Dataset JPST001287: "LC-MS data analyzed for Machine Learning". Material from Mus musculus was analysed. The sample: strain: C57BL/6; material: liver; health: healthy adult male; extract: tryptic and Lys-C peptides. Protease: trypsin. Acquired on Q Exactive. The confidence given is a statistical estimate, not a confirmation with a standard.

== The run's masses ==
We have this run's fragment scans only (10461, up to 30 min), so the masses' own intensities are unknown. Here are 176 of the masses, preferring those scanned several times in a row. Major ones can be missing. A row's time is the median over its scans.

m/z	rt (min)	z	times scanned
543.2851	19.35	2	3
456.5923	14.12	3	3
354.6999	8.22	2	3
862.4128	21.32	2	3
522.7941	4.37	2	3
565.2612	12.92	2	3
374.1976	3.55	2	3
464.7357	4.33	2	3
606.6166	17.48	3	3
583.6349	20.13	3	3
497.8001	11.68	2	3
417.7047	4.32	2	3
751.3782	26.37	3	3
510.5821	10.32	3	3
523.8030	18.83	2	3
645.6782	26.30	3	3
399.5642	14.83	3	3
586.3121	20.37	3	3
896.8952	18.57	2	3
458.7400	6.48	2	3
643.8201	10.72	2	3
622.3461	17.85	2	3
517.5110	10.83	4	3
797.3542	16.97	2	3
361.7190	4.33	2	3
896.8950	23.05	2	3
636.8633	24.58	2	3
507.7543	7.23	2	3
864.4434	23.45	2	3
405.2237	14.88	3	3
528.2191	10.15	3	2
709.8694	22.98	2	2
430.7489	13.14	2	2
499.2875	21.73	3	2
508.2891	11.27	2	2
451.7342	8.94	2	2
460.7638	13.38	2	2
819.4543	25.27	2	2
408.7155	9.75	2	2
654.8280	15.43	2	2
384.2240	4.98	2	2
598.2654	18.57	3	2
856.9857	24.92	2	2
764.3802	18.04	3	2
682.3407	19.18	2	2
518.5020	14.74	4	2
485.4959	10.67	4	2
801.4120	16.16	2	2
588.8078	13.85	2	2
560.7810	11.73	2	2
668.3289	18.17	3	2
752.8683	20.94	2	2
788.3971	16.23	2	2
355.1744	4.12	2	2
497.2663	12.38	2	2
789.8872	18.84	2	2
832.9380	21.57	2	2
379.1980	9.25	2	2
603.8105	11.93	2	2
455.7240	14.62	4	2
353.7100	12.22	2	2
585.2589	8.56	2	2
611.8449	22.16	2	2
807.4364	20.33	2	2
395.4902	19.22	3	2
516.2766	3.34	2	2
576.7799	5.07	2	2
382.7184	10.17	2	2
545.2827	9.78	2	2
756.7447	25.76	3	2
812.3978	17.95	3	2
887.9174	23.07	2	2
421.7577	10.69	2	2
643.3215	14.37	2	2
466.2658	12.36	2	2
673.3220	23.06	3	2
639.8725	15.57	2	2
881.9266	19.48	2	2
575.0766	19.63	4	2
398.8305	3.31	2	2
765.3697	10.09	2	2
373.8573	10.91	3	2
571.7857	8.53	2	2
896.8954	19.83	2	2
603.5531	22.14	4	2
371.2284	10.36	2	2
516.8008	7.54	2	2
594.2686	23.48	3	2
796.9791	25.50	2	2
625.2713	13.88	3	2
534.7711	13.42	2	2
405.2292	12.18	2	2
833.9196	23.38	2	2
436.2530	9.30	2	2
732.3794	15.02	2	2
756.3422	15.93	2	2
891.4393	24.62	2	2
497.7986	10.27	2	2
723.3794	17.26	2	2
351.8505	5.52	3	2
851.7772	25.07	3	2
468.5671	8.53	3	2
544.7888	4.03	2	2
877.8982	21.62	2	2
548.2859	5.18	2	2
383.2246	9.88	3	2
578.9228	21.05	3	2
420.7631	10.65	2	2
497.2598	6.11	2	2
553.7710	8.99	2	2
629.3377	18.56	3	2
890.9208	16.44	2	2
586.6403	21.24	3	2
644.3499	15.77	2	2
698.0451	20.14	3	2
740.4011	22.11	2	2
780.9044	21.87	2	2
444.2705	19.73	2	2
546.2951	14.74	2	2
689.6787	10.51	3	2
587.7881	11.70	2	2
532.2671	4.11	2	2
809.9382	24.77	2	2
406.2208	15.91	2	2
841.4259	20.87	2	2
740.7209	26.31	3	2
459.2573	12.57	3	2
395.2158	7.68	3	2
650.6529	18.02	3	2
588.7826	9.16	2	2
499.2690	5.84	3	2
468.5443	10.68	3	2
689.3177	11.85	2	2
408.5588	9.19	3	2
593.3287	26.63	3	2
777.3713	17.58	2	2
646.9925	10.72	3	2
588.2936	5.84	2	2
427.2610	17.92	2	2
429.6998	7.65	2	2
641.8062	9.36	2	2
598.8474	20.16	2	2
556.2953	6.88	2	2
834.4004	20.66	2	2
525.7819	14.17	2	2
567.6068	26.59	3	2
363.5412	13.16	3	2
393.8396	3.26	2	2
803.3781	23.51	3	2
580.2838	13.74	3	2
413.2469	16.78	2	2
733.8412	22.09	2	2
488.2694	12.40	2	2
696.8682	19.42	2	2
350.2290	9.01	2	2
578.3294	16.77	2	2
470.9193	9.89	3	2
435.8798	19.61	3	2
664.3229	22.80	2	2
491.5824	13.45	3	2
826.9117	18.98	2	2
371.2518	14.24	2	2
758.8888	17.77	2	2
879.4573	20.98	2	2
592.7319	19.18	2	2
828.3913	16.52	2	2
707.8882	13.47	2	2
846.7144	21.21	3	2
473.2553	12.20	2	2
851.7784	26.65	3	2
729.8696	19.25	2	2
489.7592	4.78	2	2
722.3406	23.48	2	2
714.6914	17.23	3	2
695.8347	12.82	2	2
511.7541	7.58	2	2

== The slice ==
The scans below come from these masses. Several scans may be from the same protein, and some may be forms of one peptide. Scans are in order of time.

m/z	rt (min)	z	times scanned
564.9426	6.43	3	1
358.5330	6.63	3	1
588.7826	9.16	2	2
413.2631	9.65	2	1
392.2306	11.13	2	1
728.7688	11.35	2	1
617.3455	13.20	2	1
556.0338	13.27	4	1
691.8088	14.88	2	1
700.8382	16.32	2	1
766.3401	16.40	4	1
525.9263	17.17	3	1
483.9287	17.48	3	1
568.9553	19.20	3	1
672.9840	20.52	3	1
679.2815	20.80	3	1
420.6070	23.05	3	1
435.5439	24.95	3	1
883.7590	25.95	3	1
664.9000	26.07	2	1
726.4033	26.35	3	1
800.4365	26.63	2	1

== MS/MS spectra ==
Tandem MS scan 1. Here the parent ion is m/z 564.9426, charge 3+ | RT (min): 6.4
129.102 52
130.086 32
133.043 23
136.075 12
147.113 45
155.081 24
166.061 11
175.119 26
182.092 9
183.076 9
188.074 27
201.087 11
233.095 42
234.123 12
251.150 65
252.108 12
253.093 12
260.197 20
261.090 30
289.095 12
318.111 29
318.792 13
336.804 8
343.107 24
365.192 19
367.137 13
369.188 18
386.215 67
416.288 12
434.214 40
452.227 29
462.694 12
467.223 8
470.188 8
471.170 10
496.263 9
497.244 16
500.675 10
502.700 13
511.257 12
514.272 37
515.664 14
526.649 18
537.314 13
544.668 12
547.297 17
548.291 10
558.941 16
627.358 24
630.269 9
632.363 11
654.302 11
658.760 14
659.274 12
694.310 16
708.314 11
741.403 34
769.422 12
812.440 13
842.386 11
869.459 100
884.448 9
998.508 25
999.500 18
Ranking:
1. QAC[+57.0215]QLAHDHTDGVIK (very high)
Explained peaks: 129.102 (y1-H2O); 147.113 (y1); 434.214 (y8-NH3(2+)); 130.086 (y1-NH3); 343.107 (b3-NH3); 133.043 (imm. C(cam)); 260.197 (y2); 558.941 (p-H2O(3+)); 659.274 (b12-NH3(2+)); 416.288 (y4); 769.422 (y7); 511.257 (y9(2+)); 654.302 (b6-H2O); 708.314 (b13-H2O(2+)); 632.363 (y6); 471.170 (b4-NH3); 182.092 (b2-H2O); 183.076 (b2-NH3); 884.448 (y8); 630.269 (b11-H2O(2+))

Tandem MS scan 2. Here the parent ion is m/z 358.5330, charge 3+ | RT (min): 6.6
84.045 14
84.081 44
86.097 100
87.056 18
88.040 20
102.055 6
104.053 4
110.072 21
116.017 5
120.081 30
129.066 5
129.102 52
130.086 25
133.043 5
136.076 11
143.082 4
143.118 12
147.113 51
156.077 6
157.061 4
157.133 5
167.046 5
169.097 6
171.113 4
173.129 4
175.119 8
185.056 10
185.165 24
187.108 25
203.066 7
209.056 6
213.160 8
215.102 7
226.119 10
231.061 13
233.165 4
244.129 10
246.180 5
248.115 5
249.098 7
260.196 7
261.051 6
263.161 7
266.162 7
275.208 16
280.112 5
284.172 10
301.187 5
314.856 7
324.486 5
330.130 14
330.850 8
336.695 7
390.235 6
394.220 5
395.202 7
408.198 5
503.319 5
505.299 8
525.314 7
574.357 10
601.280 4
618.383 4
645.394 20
Ranking:
1. VDDVAALDKK (very high)
Explained peaks: 86.097 (imm. L/I); 129.102 (y1-H2O); 147.113 (y1); 84.081 (imm. K-NH3); 187.108 (a2); 130.086 (y1-NH3); 88.040 (imm. D); 645.394 (y6); 275.208 (y2); 330.130 (b3); 574.357 (y5); 215.102 (b2); 390.235 (y3); 503.319 (y4)

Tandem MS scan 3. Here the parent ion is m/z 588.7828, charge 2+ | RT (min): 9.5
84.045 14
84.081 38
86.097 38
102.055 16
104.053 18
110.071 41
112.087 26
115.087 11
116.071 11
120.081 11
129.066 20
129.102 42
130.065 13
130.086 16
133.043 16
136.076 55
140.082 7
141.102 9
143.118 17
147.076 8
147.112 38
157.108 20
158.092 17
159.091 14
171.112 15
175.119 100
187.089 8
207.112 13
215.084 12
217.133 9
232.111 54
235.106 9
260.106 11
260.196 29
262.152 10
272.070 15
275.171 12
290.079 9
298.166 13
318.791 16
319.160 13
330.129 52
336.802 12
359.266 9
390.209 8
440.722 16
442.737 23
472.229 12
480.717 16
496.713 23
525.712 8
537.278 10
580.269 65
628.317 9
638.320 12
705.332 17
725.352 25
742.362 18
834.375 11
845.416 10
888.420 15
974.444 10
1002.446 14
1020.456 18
Ranking:
1. RWEGVNMER (very high)
Explained peaks: 175.119 (y1); 580.269 (p-NH3(2+)); 112.087 (imm. R-NH3); 157.108 (y1-H2O); 1020.456 (y8); 104.053 (imm. M); 742.362 (b6); 705.332 (y6); 158.092 (y1-NH3); 102.055 (imm. E); 1002.446 (b8); 84.045 (imm. E-H2O); 159.091 (imm. W); 472.229 (b3); 834.375 (y7); 974.444 (a8); 628.317 (b5)

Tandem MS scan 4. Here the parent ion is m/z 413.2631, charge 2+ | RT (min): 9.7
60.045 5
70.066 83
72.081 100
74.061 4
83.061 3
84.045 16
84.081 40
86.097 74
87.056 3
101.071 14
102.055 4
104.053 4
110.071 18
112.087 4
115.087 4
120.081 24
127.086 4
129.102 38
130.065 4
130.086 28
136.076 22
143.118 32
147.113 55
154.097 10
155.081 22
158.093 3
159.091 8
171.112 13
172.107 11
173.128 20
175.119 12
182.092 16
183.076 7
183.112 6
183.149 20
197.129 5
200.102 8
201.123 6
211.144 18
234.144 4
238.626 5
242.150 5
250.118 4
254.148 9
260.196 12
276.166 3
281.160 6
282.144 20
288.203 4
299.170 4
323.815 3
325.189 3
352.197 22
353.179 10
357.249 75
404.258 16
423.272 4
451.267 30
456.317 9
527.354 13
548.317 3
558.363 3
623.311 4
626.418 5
Ranking:
1. QAVAVPLK (very high)
Explained peaks: 72.081 (imm. V); 70.066 (imm. P); 357.249 (y3); 86.097 (imm. L/I); 147.113 (y1); 84.081 (imm. K-NH3); 129.102 (y1-H2O); 143.118 (int(AV-CO)); 451.267 (b5-H2O); 130.086 (y1-NH3); 352.197 (b4-H2O); 282.144 (b3-NH3); 183.149 (int(PL-CO)); 211.144 (int(PL)); 84.045 (imm. Q-NH3); 404.258 (p-H2O(2+)); 182.092 (b2-H2O); 101.071 (a1); 527.354 (y5); 171.112 (int(AV)); 260.196 (y2); 172.107 (a2); 353.179 (b4-NH3); 456.317 (y4); 200.102 (b2); 183.076 (b2-NH3); 281.160 (b3-H2O); 197.129 (int(VP)); 242.150 (int(AVA)); 626.418 (y6); 299.170 (b3); 548.317 (b6-H2O)

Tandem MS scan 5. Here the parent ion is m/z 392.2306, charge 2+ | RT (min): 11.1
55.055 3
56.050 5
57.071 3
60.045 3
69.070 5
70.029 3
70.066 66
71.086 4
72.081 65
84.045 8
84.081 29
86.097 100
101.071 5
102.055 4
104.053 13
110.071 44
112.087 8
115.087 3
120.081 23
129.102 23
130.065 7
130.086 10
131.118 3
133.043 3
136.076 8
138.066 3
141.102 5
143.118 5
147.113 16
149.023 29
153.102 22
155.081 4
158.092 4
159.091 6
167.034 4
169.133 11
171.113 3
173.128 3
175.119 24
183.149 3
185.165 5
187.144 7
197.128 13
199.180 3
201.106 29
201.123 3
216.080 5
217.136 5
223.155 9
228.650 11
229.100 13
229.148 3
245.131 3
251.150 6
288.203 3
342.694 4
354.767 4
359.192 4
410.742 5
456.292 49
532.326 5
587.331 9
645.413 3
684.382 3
Ranking:
1. VPMPLAR (high)
Explained peaks: 86.097 (imm. L/I); 70.066 (imm. P); 72.081 (imm. V); 456.292 (y4); 201.106 (int(PM-CO)); 175.119 (y1); 104.053 (imm. M); 197.128 (b2); 229.100 (int(PM)); 228.650 (y4(2+)); 169.133 (a2); 587.331 (y5); 112.087 (imm. R-NH3); 158.092 (y1-NH3); 342.694 (y6(2+)); 684.382 (y6)

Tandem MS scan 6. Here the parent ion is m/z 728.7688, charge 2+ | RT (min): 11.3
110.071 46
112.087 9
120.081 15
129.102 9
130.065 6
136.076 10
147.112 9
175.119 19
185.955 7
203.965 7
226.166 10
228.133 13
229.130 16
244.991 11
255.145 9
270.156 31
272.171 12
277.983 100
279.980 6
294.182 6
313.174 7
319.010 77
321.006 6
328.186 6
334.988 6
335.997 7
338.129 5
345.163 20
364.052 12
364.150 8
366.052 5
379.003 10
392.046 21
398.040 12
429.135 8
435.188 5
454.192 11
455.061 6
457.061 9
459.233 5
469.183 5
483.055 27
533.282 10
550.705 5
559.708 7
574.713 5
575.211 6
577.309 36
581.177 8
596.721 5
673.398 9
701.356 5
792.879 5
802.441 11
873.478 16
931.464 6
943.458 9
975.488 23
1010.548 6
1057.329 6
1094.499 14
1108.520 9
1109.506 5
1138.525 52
Ranking: no peptide assigned

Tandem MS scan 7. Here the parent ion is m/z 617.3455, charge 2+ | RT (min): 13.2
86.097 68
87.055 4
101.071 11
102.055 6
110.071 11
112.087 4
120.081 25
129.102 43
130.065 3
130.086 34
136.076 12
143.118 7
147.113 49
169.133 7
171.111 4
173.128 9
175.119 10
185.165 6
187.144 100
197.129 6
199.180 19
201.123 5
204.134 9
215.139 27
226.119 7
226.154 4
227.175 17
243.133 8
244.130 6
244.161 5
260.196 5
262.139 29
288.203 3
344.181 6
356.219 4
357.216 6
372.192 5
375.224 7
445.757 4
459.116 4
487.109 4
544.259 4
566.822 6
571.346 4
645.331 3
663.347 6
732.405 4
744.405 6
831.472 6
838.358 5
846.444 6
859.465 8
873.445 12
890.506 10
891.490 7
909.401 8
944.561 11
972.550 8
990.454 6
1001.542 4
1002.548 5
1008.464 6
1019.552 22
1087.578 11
Ranking:
1. TLKIWDVSSGK (very low)
2. TLKIDWVSSGK (very low)
These differ by one swap of neighbours.
Explained peaks under the best match: 187.144 (a2); 86.097 (imm. L/I); 147.113 (y1); 129.102 (y1-H2O); 130.086 (y1-NH3); 215.139 (b2); 1019.552 (y9); 873.445 (y8-H2O); 1087.578 (b10); 204.134 (y2); 197.129 (b2-H2O); 566.822 (y10(2+)); 1002.548 (y9-H2O+i); 1001.542 (y9-H2O)

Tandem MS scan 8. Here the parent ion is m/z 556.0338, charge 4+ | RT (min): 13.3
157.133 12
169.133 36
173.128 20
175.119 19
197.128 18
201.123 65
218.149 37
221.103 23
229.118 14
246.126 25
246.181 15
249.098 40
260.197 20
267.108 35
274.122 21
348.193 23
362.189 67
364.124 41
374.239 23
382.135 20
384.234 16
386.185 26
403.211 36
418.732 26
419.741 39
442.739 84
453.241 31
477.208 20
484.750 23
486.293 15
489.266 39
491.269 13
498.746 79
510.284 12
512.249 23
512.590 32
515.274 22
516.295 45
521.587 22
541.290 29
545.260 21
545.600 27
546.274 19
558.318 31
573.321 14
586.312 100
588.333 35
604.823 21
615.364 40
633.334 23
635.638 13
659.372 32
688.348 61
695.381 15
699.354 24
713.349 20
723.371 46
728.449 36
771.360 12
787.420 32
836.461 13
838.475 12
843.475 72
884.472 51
Ranking:
1. RINMAHLC[+57.0215]IVGC[+57.0215]HAVN[+0.9840]GVAK (very high)
Explained peaks: 586.312 (b5); 498.746 (b8(2+)); 362.189 (b6(2+)); 201.123 (y2-NH3); 723.371 (b6); 489.266 (y5); 218.149 (y2); 588.333 (y6); 659.372 (y7); 558.318 (a5); 418.732 (b7(2+)); 374.239 (y4); 633.334 (b11(2+)); 521.587 (b13(3+)); 515.274 (b4); 604.823 (b10(2+)); 713.349 (b12(2+)); 384.234 (b3); 836.461 (b7); 635.638 (b17(3+))

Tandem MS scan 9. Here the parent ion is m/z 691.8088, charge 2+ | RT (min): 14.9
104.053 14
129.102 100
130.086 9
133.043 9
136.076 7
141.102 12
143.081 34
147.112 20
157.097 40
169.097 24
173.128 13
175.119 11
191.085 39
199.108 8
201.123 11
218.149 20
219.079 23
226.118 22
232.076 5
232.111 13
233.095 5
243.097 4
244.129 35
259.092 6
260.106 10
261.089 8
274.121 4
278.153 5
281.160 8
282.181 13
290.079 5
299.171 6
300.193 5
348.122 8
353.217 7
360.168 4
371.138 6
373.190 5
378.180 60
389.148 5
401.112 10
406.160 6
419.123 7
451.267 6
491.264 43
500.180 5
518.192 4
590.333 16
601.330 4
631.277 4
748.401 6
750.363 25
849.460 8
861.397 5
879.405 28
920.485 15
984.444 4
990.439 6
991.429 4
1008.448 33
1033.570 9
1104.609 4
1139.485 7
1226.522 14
Ranking:
1. GVSMEEC[+57.0215]VLC[+57.0215]AK (very high)
Explained peaks: 129.102 (a2); 378.180 (y3); 491.264 (y4); 157.097 (b2); 191.085 (int(SM-CO)); 244.129 (b3); 1008.448 (y8); 879.405 (y7); 750.363 (y6); 219.079 (int(SM)); 226.118 (b3-H2O); 147.112 (y1); 218.149 (y2); 590.333 (y5); 104.053 (imm. M); 1226.522 (y10); 232.111 (int(C[+57.0215]V-CO)); 201.123 (y2-NH3); 401.112 (int(EEC[+57.0215]-H2O)); 260.106 (int(C[+57.0215]V)); 130.086 (y1-NH3); 133.043 (imm. C(cam)); 348.122 (int(SME)); 261.089 (int(ME)); 419.123 (int(EEC[+57.0215])); 1139.485 (y9); 990.439 (y8-H2O); 259.092 (int(EE)); 371.138 (int(EC[+57.0215]V-H2O)); 389.148 (int(EC[+57.0215]V)); 861.397 (y7-H2O); 373.190 (int(C[+57.0215]VL)); 290.079 (int(EC[+57.0215])); 232.076 (int(C[+57.0215]A)); 233.095 (int(ME-CO)); 274.121 (int(LC[+57.0215])); 991.429 (y8-NH3); 360.168 (y3-H2O); 518.192 (int(EEC[+57.0215]V))

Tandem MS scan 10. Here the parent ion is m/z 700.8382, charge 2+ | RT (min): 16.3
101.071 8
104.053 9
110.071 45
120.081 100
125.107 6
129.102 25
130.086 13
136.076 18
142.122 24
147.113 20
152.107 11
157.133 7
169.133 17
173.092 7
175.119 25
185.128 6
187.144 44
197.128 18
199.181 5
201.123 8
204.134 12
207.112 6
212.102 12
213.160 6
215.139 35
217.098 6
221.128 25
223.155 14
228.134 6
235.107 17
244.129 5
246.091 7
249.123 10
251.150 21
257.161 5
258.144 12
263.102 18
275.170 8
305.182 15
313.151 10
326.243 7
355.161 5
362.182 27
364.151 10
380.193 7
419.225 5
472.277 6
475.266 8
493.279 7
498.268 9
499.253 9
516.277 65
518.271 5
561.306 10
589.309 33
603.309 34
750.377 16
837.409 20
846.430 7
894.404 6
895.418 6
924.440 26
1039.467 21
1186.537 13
Ranking:
1. LTFDSSFSPNTGK (very high)
Explained peaks: 120.081 (imm. F); 516.277 (y5); 187.144 (a2); 215.139 (b2); 603.309 (y6); 924.440 (y9); 221.128 (int(TF-CO)); 129.102 (y1-H2O); 1039.467 (y10); 837.409 (y8); 147.113 (y1); 263.102 (int(FD)); 197.128 (b2-H2O); 235.107 (int(SF)); 750.377 (y7); 305.182 (y3); 1186.537 (y11); 130.086 (y1-NH3); 204.134 (y2); 212.102 (int(PN)); 313.151 (int(PNT)); 364.151 (int(TFD)); 249.123 (int(TF)); 499.253 (y5-NH3); 498.268 (y5-H2O); 207.112 (int(SF-CO)); 217.098 (int(SF-H2O)); 419.225 (y4)

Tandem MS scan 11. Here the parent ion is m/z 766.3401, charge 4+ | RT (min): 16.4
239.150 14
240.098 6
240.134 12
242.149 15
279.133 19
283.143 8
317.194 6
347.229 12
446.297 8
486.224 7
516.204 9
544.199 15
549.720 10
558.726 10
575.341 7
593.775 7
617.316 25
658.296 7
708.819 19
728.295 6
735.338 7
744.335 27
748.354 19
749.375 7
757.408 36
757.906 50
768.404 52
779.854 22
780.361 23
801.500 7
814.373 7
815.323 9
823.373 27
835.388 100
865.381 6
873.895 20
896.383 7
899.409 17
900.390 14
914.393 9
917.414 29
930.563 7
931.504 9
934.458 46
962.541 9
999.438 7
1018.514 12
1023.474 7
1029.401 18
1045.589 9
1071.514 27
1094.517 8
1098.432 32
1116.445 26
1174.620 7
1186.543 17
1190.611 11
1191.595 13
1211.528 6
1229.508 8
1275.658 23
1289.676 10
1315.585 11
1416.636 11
Ranking:
1. ALC[+119.0041]HPSSVDSLSTSAATEDHVSMGGWAAR (high)
Explained peaks: 835.388 (y8); 934.458 (y9); 1098.432 (b10-H2O); 917.414 (y18(2+)); 823.373 (y16(2+)); 1071.514 (y10); 744.335 (y14(2+)); 1116.445 (b10); 617.316 (y6); 780.361 (y15(2+)+i); 779.854 (y15(2+)); 873.895 (y17(2+)); 748.354 (y7); 708.819 (y13(2+)); 1029.401 (b9); 1186.543 (y11); 544.199 (b4); 1315.585 (y12); 1416.636 (y13); 549.720 (b10-H2O(2+)); 558.726 (b10(2+)); 914.393 (b8); 516.204 (a4); 815.323 (b7); 735.338 (y14-H2O(2+)); 896.383 (b8-H2O); 658.296 (y12(2+)); 593.775 (y11(2+)); 814.373 (y16-H2O(2+)); 317.194 (y3); 865.381 (b17-H2O(2+))

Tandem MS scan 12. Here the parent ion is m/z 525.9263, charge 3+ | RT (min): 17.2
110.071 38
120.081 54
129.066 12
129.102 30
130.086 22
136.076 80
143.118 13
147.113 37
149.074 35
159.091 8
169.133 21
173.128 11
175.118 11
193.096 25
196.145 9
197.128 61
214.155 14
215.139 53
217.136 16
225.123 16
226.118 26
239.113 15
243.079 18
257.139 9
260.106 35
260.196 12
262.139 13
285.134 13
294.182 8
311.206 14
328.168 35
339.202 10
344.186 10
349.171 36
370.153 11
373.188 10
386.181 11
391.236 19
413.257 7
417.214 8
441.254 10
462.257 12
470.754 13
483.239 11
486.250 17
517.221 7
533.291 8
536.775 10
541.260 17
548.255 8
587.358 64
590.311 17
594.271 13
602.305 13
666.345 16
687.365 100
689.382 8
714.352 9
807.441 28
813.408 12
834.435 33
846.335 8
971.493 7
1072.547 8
Ranking:
1. MQIMTHFPGAISDK (very high)
Explained peaks: 687.365 (y7); 120.081 (imm. F); 110.071 (imm. H); 147.113 (y1); 349.171 (y3); 260.106 (b2); 834.435 (y8); 129.102 (y1-H2O); 226.118 (int(PGA)); 130.086 (y1-NH3); 243.079 (b2-NH3); 486.250 (y9(2+)); 590.311 (y6); 541.260 (int(PGAISD)); 262.139 (y2); 462.257 (y4); 386.181 (int(THF)); 370.153 (int(MTH)); 483.239 (int(IMTH)); 344.186 (y7(2+)); 373.188 (b3); 339.202 (int(PGAI)); 536.775 (y10(2+)); 714.352 (y13-NH3(2+)); 533.291 (y5); 1072.547 (y10); 517.221 (int(MTHF)); 971.493 (y9)

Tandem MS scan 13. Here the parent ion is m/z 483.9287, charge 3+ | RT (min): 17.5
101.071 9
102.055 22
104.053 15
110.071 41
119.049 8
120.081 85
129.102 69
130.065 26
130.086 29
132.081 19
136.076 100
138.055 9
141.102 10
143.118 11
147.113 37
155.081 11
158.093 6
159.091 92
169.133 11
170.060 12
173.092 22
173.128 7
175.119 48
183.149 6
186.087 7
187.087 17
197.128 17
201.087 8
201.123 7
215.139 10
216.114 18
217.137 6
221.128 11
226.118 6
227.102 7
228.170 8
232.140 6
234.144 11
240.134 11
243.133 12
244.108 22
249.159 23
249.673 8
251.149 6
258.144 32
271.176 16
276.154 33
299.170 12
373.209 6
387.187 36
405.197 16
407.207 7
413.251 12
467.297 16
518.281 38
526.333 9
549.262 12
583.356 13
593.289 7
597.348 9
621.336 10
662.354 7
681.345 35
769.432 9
Ranking:
1. KVQGIGWYLEEK (very high)
Explained peaks: 136.076 (imm. Y); 159.091 (imm. W); 129.102 (y1-H2O); 518.281 (y4); 147.113 (y1); 387.187 (y3-H2O); 681.345 (y5); 276.154 (y2); 258.144 (y2-H2O); 130.086 (y1-NH3); 102.055 (imm. E); 405.197 (y3); 583.356 (b6); 299.170 (int(QGI)); 413.251 (b4); 526.333 (b5); 769.432 (b7); 101.071 (imm. Q); 228.170 (b2)

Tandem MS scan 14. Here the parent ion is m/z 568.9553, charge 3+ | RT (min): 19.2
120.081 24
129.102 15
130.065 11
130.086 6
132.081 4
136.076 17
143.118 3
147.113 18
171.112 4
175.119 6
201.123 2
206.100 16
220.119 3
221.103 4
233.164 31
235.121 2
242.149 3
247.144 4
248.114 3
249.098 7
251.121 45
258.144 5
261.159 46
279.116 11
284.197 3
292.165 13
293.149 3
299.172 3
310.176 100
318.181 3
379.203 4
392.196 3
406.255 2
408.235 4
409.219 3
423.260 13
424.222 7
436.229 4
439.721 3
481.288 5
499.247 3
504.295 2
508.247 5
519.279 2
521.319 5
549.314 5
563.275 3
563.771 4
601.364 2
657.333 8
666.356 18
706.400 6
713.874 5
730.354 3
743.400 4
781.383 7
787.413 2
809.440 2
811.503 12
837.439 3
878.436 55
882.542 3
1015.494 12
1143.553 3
Ranking:
1. MFLGIQHPDSAVSFR (very high)
Explained peaks: 878.436 (y8); 251.121 (a2); 120.081 (imm. F); 666.356 (y6); 1015.494 (y9); 279.116 (b2); 657.333 (y12(2+)); 781.383 (y7); 175.119 (y1); 713.874 (y13(2+)); 508.247 (y9(2+)); 258.144 (int(SAV)); 563.771 (b10(2+)); 436.229 (int(GIQH)); 318.181 (int(FLG)); 409.219 (y3); 499.247 (y9-H2O(2+)); 563.275 (p-NH3(3+)); 299.172 (int(GIQ)); 1143.553 (y10); 439.721 (y8(2+)); 284.197 (int(LGI)); 392.196 (b3); 787.413 (y14(2+))

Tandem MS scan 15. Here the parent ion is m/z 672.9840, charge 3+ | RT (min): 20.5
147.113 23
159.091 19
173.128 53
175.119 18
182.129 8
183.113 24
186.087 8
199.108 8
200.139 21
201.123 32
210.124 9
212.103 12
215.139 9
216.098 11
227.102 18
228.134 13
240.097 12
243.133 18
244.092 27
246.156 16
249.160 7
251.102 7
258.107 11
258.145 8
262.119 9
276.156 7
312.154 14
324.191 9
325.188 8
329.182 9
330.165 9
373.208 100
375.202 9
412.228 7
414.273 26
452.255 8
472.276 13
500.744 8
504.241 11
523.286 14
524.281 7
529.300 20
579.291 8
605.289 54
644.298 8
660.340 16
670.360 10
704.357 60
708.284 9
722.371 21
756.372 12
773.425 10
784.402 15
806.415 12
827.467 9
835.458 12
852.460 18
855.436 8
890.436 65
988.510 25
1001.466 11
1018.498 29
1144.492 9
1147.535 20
Ranking:
1. QVIEAFNASC[+119.0041]LSYVPEK (high)
Explained peaks: 373.208 (y3); 704.357 (y6-H2O); 147.113 (y1); 722.371 (y6); 200.139 (a2); 784.402 (b7-H2O); 523.286 (b5-H2O); 228.134 (b2); 472.276 (y4); 835.458 (y7); 670.360 (b6-H2O); 324.191 (b3-NH3); 210.124 (b2-H2O); 1144.492 (y9); 855.436 (b8-H2O); 452.255 (b4-H2O); 258.145 (y2-H2O); 276.156 (y2)

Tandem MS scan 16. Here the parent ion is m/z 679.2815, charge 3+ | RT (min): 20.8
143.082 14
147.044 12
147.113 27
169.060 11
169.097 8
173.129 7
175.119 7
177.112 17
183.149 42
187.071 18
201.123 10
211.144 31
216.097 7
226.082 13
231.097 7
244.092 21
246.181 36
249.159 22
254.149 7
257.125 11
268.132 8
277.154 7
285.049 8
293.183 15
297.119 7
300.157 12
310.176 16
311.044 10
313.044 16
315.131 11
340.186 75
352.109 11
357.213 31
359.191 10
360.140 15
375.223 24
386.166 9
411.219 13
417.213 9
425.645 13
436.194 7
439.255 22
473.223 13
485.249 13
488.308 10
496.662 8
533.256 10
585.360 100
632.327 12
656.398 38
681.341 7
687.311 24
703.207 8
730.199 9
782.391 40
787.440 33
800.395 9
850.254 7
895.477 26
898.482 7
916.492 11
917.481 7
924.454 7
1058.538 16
Ranking:
1. AANEAGYFNEEMAPIEVK and an iron(III) ion in place of three protons (+52.911 Da), position not fixed by the fragments (high)
Explained peaks: 585.360 (y5); 340.186 (int(PIE)); 656.398 (y6); 246.181 (y2); 787.440 (y7); 357.213 (y3-H2O); 147.113 (y1); 375.223 (y3); 439.255 (int(PIEV)); 293.183 (y5(2+)); 143.082 (b2); 257.125 (b3); 488.308 (y4); 730.199 (b7)

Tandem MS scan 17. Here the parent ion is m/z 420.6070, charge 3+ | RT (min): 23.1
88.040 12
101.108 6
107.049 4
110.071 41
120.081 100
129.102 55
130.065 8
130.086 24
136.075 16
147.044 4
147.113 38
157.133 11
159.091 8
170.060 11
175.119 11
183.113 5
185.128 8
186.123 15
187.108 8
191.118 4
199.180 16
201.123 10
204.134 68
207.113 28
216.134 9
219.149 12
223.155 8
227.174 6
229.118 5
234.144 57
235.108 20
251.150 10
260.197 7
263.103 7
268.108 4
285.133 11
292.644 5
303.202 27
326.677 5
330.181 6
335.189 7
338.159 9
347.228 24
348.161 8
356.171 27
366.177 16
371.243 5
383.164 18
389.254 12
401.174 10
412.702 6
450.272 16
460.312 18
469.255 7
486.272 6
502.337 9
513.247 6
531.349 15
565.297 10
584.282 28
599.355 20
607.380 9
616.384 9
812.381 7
Ranking:
1. KFLLNLAIISK (very high)
Explained peaks: 120.081 (imm. F); 234.144 (y2); 129.102 (y1-H2O); 147.113 (y1); 130.086 (y1-NH3); 347.228 (y3); 599.355 (b5-NH3); 460.312 (y4); 531.349 (y5); 186.123 (b3-H2O(2+)); 389.254 (b3); 216.134 (y2-H2O); 616.384 (b5); 502.337 (b4); 101.108 (a1); 371.243 (b3-H2O)

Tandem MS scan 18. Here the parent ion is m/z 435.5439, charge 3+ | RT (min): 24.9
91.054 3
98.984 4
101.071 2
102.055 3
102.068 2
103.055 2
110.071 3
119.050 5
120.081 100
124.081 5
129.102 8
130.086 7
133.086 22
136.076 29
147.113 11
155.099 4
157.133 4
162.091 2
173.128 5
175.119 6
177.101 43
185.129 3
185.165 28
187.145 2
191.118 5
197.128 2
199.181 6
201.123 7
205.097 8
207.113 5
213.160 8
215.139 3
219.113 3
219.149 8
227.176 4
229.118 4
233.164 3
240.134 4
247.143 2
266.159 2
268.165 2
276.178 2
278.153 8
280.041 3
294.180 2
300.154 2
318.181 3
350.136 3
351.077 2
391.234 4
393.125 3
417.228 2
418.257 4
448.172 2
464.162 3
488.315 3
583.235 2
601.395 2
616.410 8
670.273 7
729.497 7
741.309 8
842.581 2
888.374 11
Ranking:
1. GFLVFAGC[+119.0041]LMK (high)
Explained peaks: 120.081 (imm. F); 177.101 (a2); 185.165 (int(LV-CO)); 888.374 (y7); 147.113 (y1); 741.309 (y6); 205.097 (b2); 213.160 (int(LV)); 129.102 (y1-H2O); 219.149 (int(VF-CO)); 278.153 (y2); 670.273 (y5); 130.086 (y1-NH3); 191.118 (int(FA-CO)); 391.234 (y3); 318.181 (b3); 219.113 (int(FA)); 280.041 (int(GC[+119.0041])); 393.125 (int(GC[+119.0041]L)); 464.162 (int(AGC[+119.0041]L)); 247.143 (int(VF)); 351.077 (int(AGC[+119.0041]))

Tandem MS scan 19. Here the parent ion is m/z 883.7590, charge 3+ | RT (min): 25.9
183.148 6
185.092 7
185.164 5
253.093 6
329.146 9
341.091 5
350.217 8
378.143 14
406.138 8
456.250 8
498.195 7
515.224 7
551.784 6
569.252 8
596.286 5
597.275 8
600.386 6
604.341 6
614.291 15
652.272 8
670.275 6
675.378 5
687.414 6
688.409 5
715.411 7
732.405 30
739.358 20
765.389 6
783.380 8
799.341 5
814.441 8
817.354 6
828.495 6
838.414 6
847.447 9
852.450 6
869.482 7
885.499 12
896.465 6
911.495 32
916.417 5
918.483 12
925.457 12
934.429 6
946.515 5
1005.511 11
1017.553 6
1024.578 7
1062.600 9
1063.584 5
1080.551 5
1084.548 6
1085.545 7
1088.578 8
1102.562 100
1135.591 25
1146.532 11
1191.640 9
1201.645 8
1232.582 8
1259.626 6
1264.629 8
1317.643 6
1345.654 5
Ranking:
1. QAEWVPDFGPSSFVPSWGATVTGAR (high)
Explained peaks: 1102.562 (y11); 732.405 (y8); 614.291 (b5); 918.483 (y9); 1005.511 (y10); 329.146 (b3); 498.195 (b4-NH3); 515.224 (b4); 1085.545 (y11-NH3); 551.784 (y11(2+)); 604.341 (y6); 1084.548 (y11-H2O); 675.378 (y7); 596.286 (b5-H2O)

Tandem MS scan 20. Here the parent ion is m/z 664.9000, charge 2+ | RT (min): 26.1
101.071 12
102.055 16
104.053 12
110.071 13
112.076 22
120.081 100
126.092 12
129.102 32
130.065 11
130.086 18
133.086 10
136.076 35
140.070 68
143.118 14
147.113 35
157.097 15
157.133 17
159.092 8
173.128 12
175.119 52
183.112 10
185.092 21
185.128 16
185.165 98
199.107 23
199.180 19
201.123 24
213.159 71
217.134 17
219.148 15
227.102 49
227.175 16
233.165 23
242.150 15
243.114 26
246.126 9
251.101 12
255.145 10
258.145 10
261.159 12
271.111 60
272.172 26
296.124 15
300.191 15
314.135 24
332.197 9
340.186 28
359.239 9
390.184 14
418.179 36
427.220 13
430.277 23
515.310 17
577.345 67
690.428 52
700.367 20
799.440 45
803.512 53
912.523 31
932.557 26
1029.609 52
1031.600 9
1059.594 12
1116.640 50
Ranking:
1. VLSPELLFALAR (very high)
Explained peaks: 120.081 (imm. F); 185.165 (a2); 213.159 (b2); 577.345 (y5); 803.512 (y7); 690.428 (y6); 1029.609 (y9); 175.119 (y1); 1116.640 (y10); 340.186 (int(PEL)); 932.557 (y8); 314.135 (int(SPE)); 430.277 (y4); 515.310 (y9(2+)); 102.055 (imm. E); 296.124 (int(SPE-H2O)); 300.191 (b3); 427.220 (int(LSPE)); 332.197 (int(LFA)); 359.239 (y3)

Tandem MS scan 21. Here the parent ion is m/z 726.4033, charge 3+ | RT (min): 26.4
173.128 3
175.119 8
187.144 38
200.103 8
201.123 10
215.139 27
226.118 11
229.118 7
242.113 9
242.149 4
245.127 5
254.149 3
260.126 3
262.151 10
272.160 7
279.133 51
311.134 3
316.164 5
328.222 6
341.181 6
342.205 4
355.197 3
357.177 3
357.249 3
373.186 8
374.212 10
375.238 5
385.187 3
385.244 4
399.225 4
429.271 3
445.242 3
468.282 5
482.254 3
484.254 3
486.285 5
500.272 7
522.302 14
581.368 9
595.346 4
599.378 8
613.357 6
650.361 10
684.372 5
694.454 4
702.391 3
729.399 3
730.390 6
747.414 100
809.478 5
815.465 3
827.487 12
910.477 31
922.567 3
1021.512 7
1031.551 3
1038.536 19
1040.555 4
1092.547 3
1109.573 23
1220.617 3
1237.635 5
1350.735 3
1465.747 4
Ranking:
1. TLLTGLLDLQAQYPQFISR (very high)
Explained peaks: 747.414 (y6); 187.144 (a2); 910.477 (y7); 215.139 (b2); 1109.573 (y9); 1038.536 (y8); 522.302 (y4); 827.487 (b8); 226.118 (int(PQ)); 201.123 (int(IS)); 374.212 (y6(2+)); 262.151 (y2); 650.361 (y5); 581.368 (b6-H2O); 373.186 (int(PQF)); 200.103 (int(QA)); 175.119 (y1); 599.378 (b6); 272.160 (int(LTG)); 1021.512 (y8-NH3); 229.118 (int(LD)); 730.390 (y6-NH3); 328.222 (b3); 468.282 (b5-H2O); 1237.635 (y10); 809.478 (b8-H2O); 245.127 (y2-NH3); 375.238 (y3); 242.149 (int(LQ)); 385.244 (int(LLTG)); 399.225 (int(GLLD)); 1465.747 (y12); 694.454 (b7-H2O); 922.567 (b9-H2O); 357.177 (int(DLQ)); 254.149 (int(LTG-H2O)); 173.128 (int(IS-CO)); 1092.547 (y9-NH3); 729.399 (y6-H2O); 429.271 (b4)

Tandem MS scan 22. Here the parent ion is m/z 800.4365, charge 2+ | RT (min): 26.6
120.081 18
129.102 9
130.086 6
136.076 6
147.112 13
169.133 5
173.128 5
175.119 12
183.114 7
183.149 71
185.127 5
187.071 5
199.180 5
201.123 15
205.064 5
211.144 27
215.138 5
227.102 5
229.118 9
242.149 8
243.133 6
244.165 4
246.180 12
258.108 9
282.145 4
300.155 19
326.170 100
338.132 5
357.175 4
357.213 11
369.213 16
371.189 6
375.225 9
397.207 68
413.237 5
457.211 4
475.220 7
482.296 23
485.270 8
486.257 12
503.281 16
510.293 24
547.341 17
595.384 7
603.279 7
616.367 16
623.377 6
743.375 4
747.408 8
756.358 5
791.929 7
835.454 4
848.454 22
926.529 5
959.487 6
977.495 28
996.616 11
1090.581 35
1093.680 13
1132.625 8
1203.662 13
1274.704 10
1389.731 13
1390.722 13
Ranking:
1. PLDALLETMIQEVK (very high)
Explained peaks: 326.170 (b3); 183.149 (a2); 397.207 (b4); 1090.581 (y9); 977.495 (y8); 211.144 (b2); 510.293 (b5); 482.296 (a5); 848.454 (y7); 300.155 (int(LDA)); 503.281 (y4); 369.213 (a4); 616.367 (y5); 201.123 (int(LD-CO)); 1203.662 (y10); 147.112 (y1); 1389.731 (y12); 246.180 (y2); 486.257 (y4-NH3); 357.213 (y3-H2O); 1274.704 (y11); 229.118 (int(LD)); 258.108 (int(QE)); 129.102 (y1-H2O); 375.225 (y3); 747.408 (y6); 242.149 (int(IQ)); 485.270 (y4-H2O); 791.929 (p-NH3(2+)); 595.384 (a6); 475.220 (int(LETM)); 130.086 (y1-NH3); 623.377 (b6); 243.133 (int(LE)); 959.487 (y8-H2O); 187.071 (int(DA)); 413.237 (int(LDAL)); 215.138 (int(LE-CO)); 185.127 (int(AL)); 357.175 (int(QEV)); 835.454 (b8-H2O)

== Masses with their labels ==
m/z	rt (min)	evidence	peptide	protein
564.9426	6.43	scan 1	QAC[+57.0215]QLAHDHTDGVIK	Cyp4a10
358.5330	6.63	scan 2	VDDVAALDKK	Pygl
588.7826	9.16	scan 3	RWEGVNMER	Etfdh
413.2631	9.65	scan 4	QAVAVPLK	Ftcd
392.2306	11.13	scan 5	VPMPLAR	Cyp4a10
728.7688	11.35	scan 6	not assigned	-
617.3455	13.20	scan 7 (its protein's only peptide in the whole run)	TLKIWDVSSGK (only a guess)	Wdr5, if the peptide is right (rests on one peptide)
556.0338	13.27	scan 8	RINMAHLC[+57.0215]IVGC[+57.0215]HAVN[+0.9840]GVAK	Pygl
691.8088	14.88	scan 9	GVSMEEC[+57.0215]VLC[+57.0215]AK	Ftcd
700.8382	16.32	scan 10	LTFDSSFSPNTGK	Vdac1
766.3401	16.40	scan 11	ALC[+119.0041]HPSSVDSLSTSAATEDHVSMGGWAAR	Hal
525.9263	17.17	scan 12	MQIMTHFPGAISDK	Bdh1
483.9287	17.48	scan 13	KVQGIGWYLEEK	Ftcd
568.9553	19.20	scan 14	MFLGIQHPDSAVSFR	Cyp7b1
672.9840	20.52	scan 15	QVIEAFNASC[+119.0041]LSYVPEK	Hal
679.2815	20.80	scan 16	AANEAGYFNEEMAPIEVK, carrying an iron(III) ion in place of three protons (+52.911 Da) at an undetermined site	Acaa2
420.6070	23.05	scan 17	KFLLNLAIISK	Acsl5
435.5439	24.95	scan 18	GFLVFAGC[+119.0041]LMK	Bdh1
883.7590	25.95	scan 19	QAEWVPDFGPSSFVPSWGATVTGAR	Ftcd
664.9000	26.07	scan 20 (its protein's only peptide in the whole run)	VLSPELLFALAR	Fuom (rests on one peptide)
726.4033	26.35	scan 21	TLLTGLLDLQAQYPQFISR	Abat
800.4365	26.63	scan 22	PLDALLETMIQEVK	Cyp7b1

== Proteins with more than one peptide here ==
- Scans 1 and 5: 2 peptides of Cytochrome P450 4A10 (Cyp4a10, O88833). These scans cover residues 253-267 and 486-492 of its 509 residues.
- Scans 2 and 8: 2 peptides of Glycogen phosphorylase, liver form (Pygl, Q9ET01). These scans cover residues 439-458 and 716-725 of its 850 residues.
- Scans 4, 9, 13 and 19: 4 peptides of Formimidoyltransferase-cyclodeaminase (Ftcd, Q91XD4). These scans cover residues 98-109, 155-179, 218-229 and 446-453 of its 541 residues.
- Scans 11 and 15: 2 peptides of Histidine ammonia-lyase (Hal, P35492). These scans cover residues 232-248 and 512-540 of its 657 residues.
- Scans 12 and 18: 2 peptides of D-beta-hydroxybutyrate dehydrogenase, mitochondrial (Bdh1, Q80XN0). These scans cover residues 79-89 and 326-339 of its 343 residues.
- Scans 14 and 22: 2 peptides of Cytochrome P450 7B1 (Cyp7b1, Q60991). These scans cover residues 147-160 and 485-499 of its 507 residues.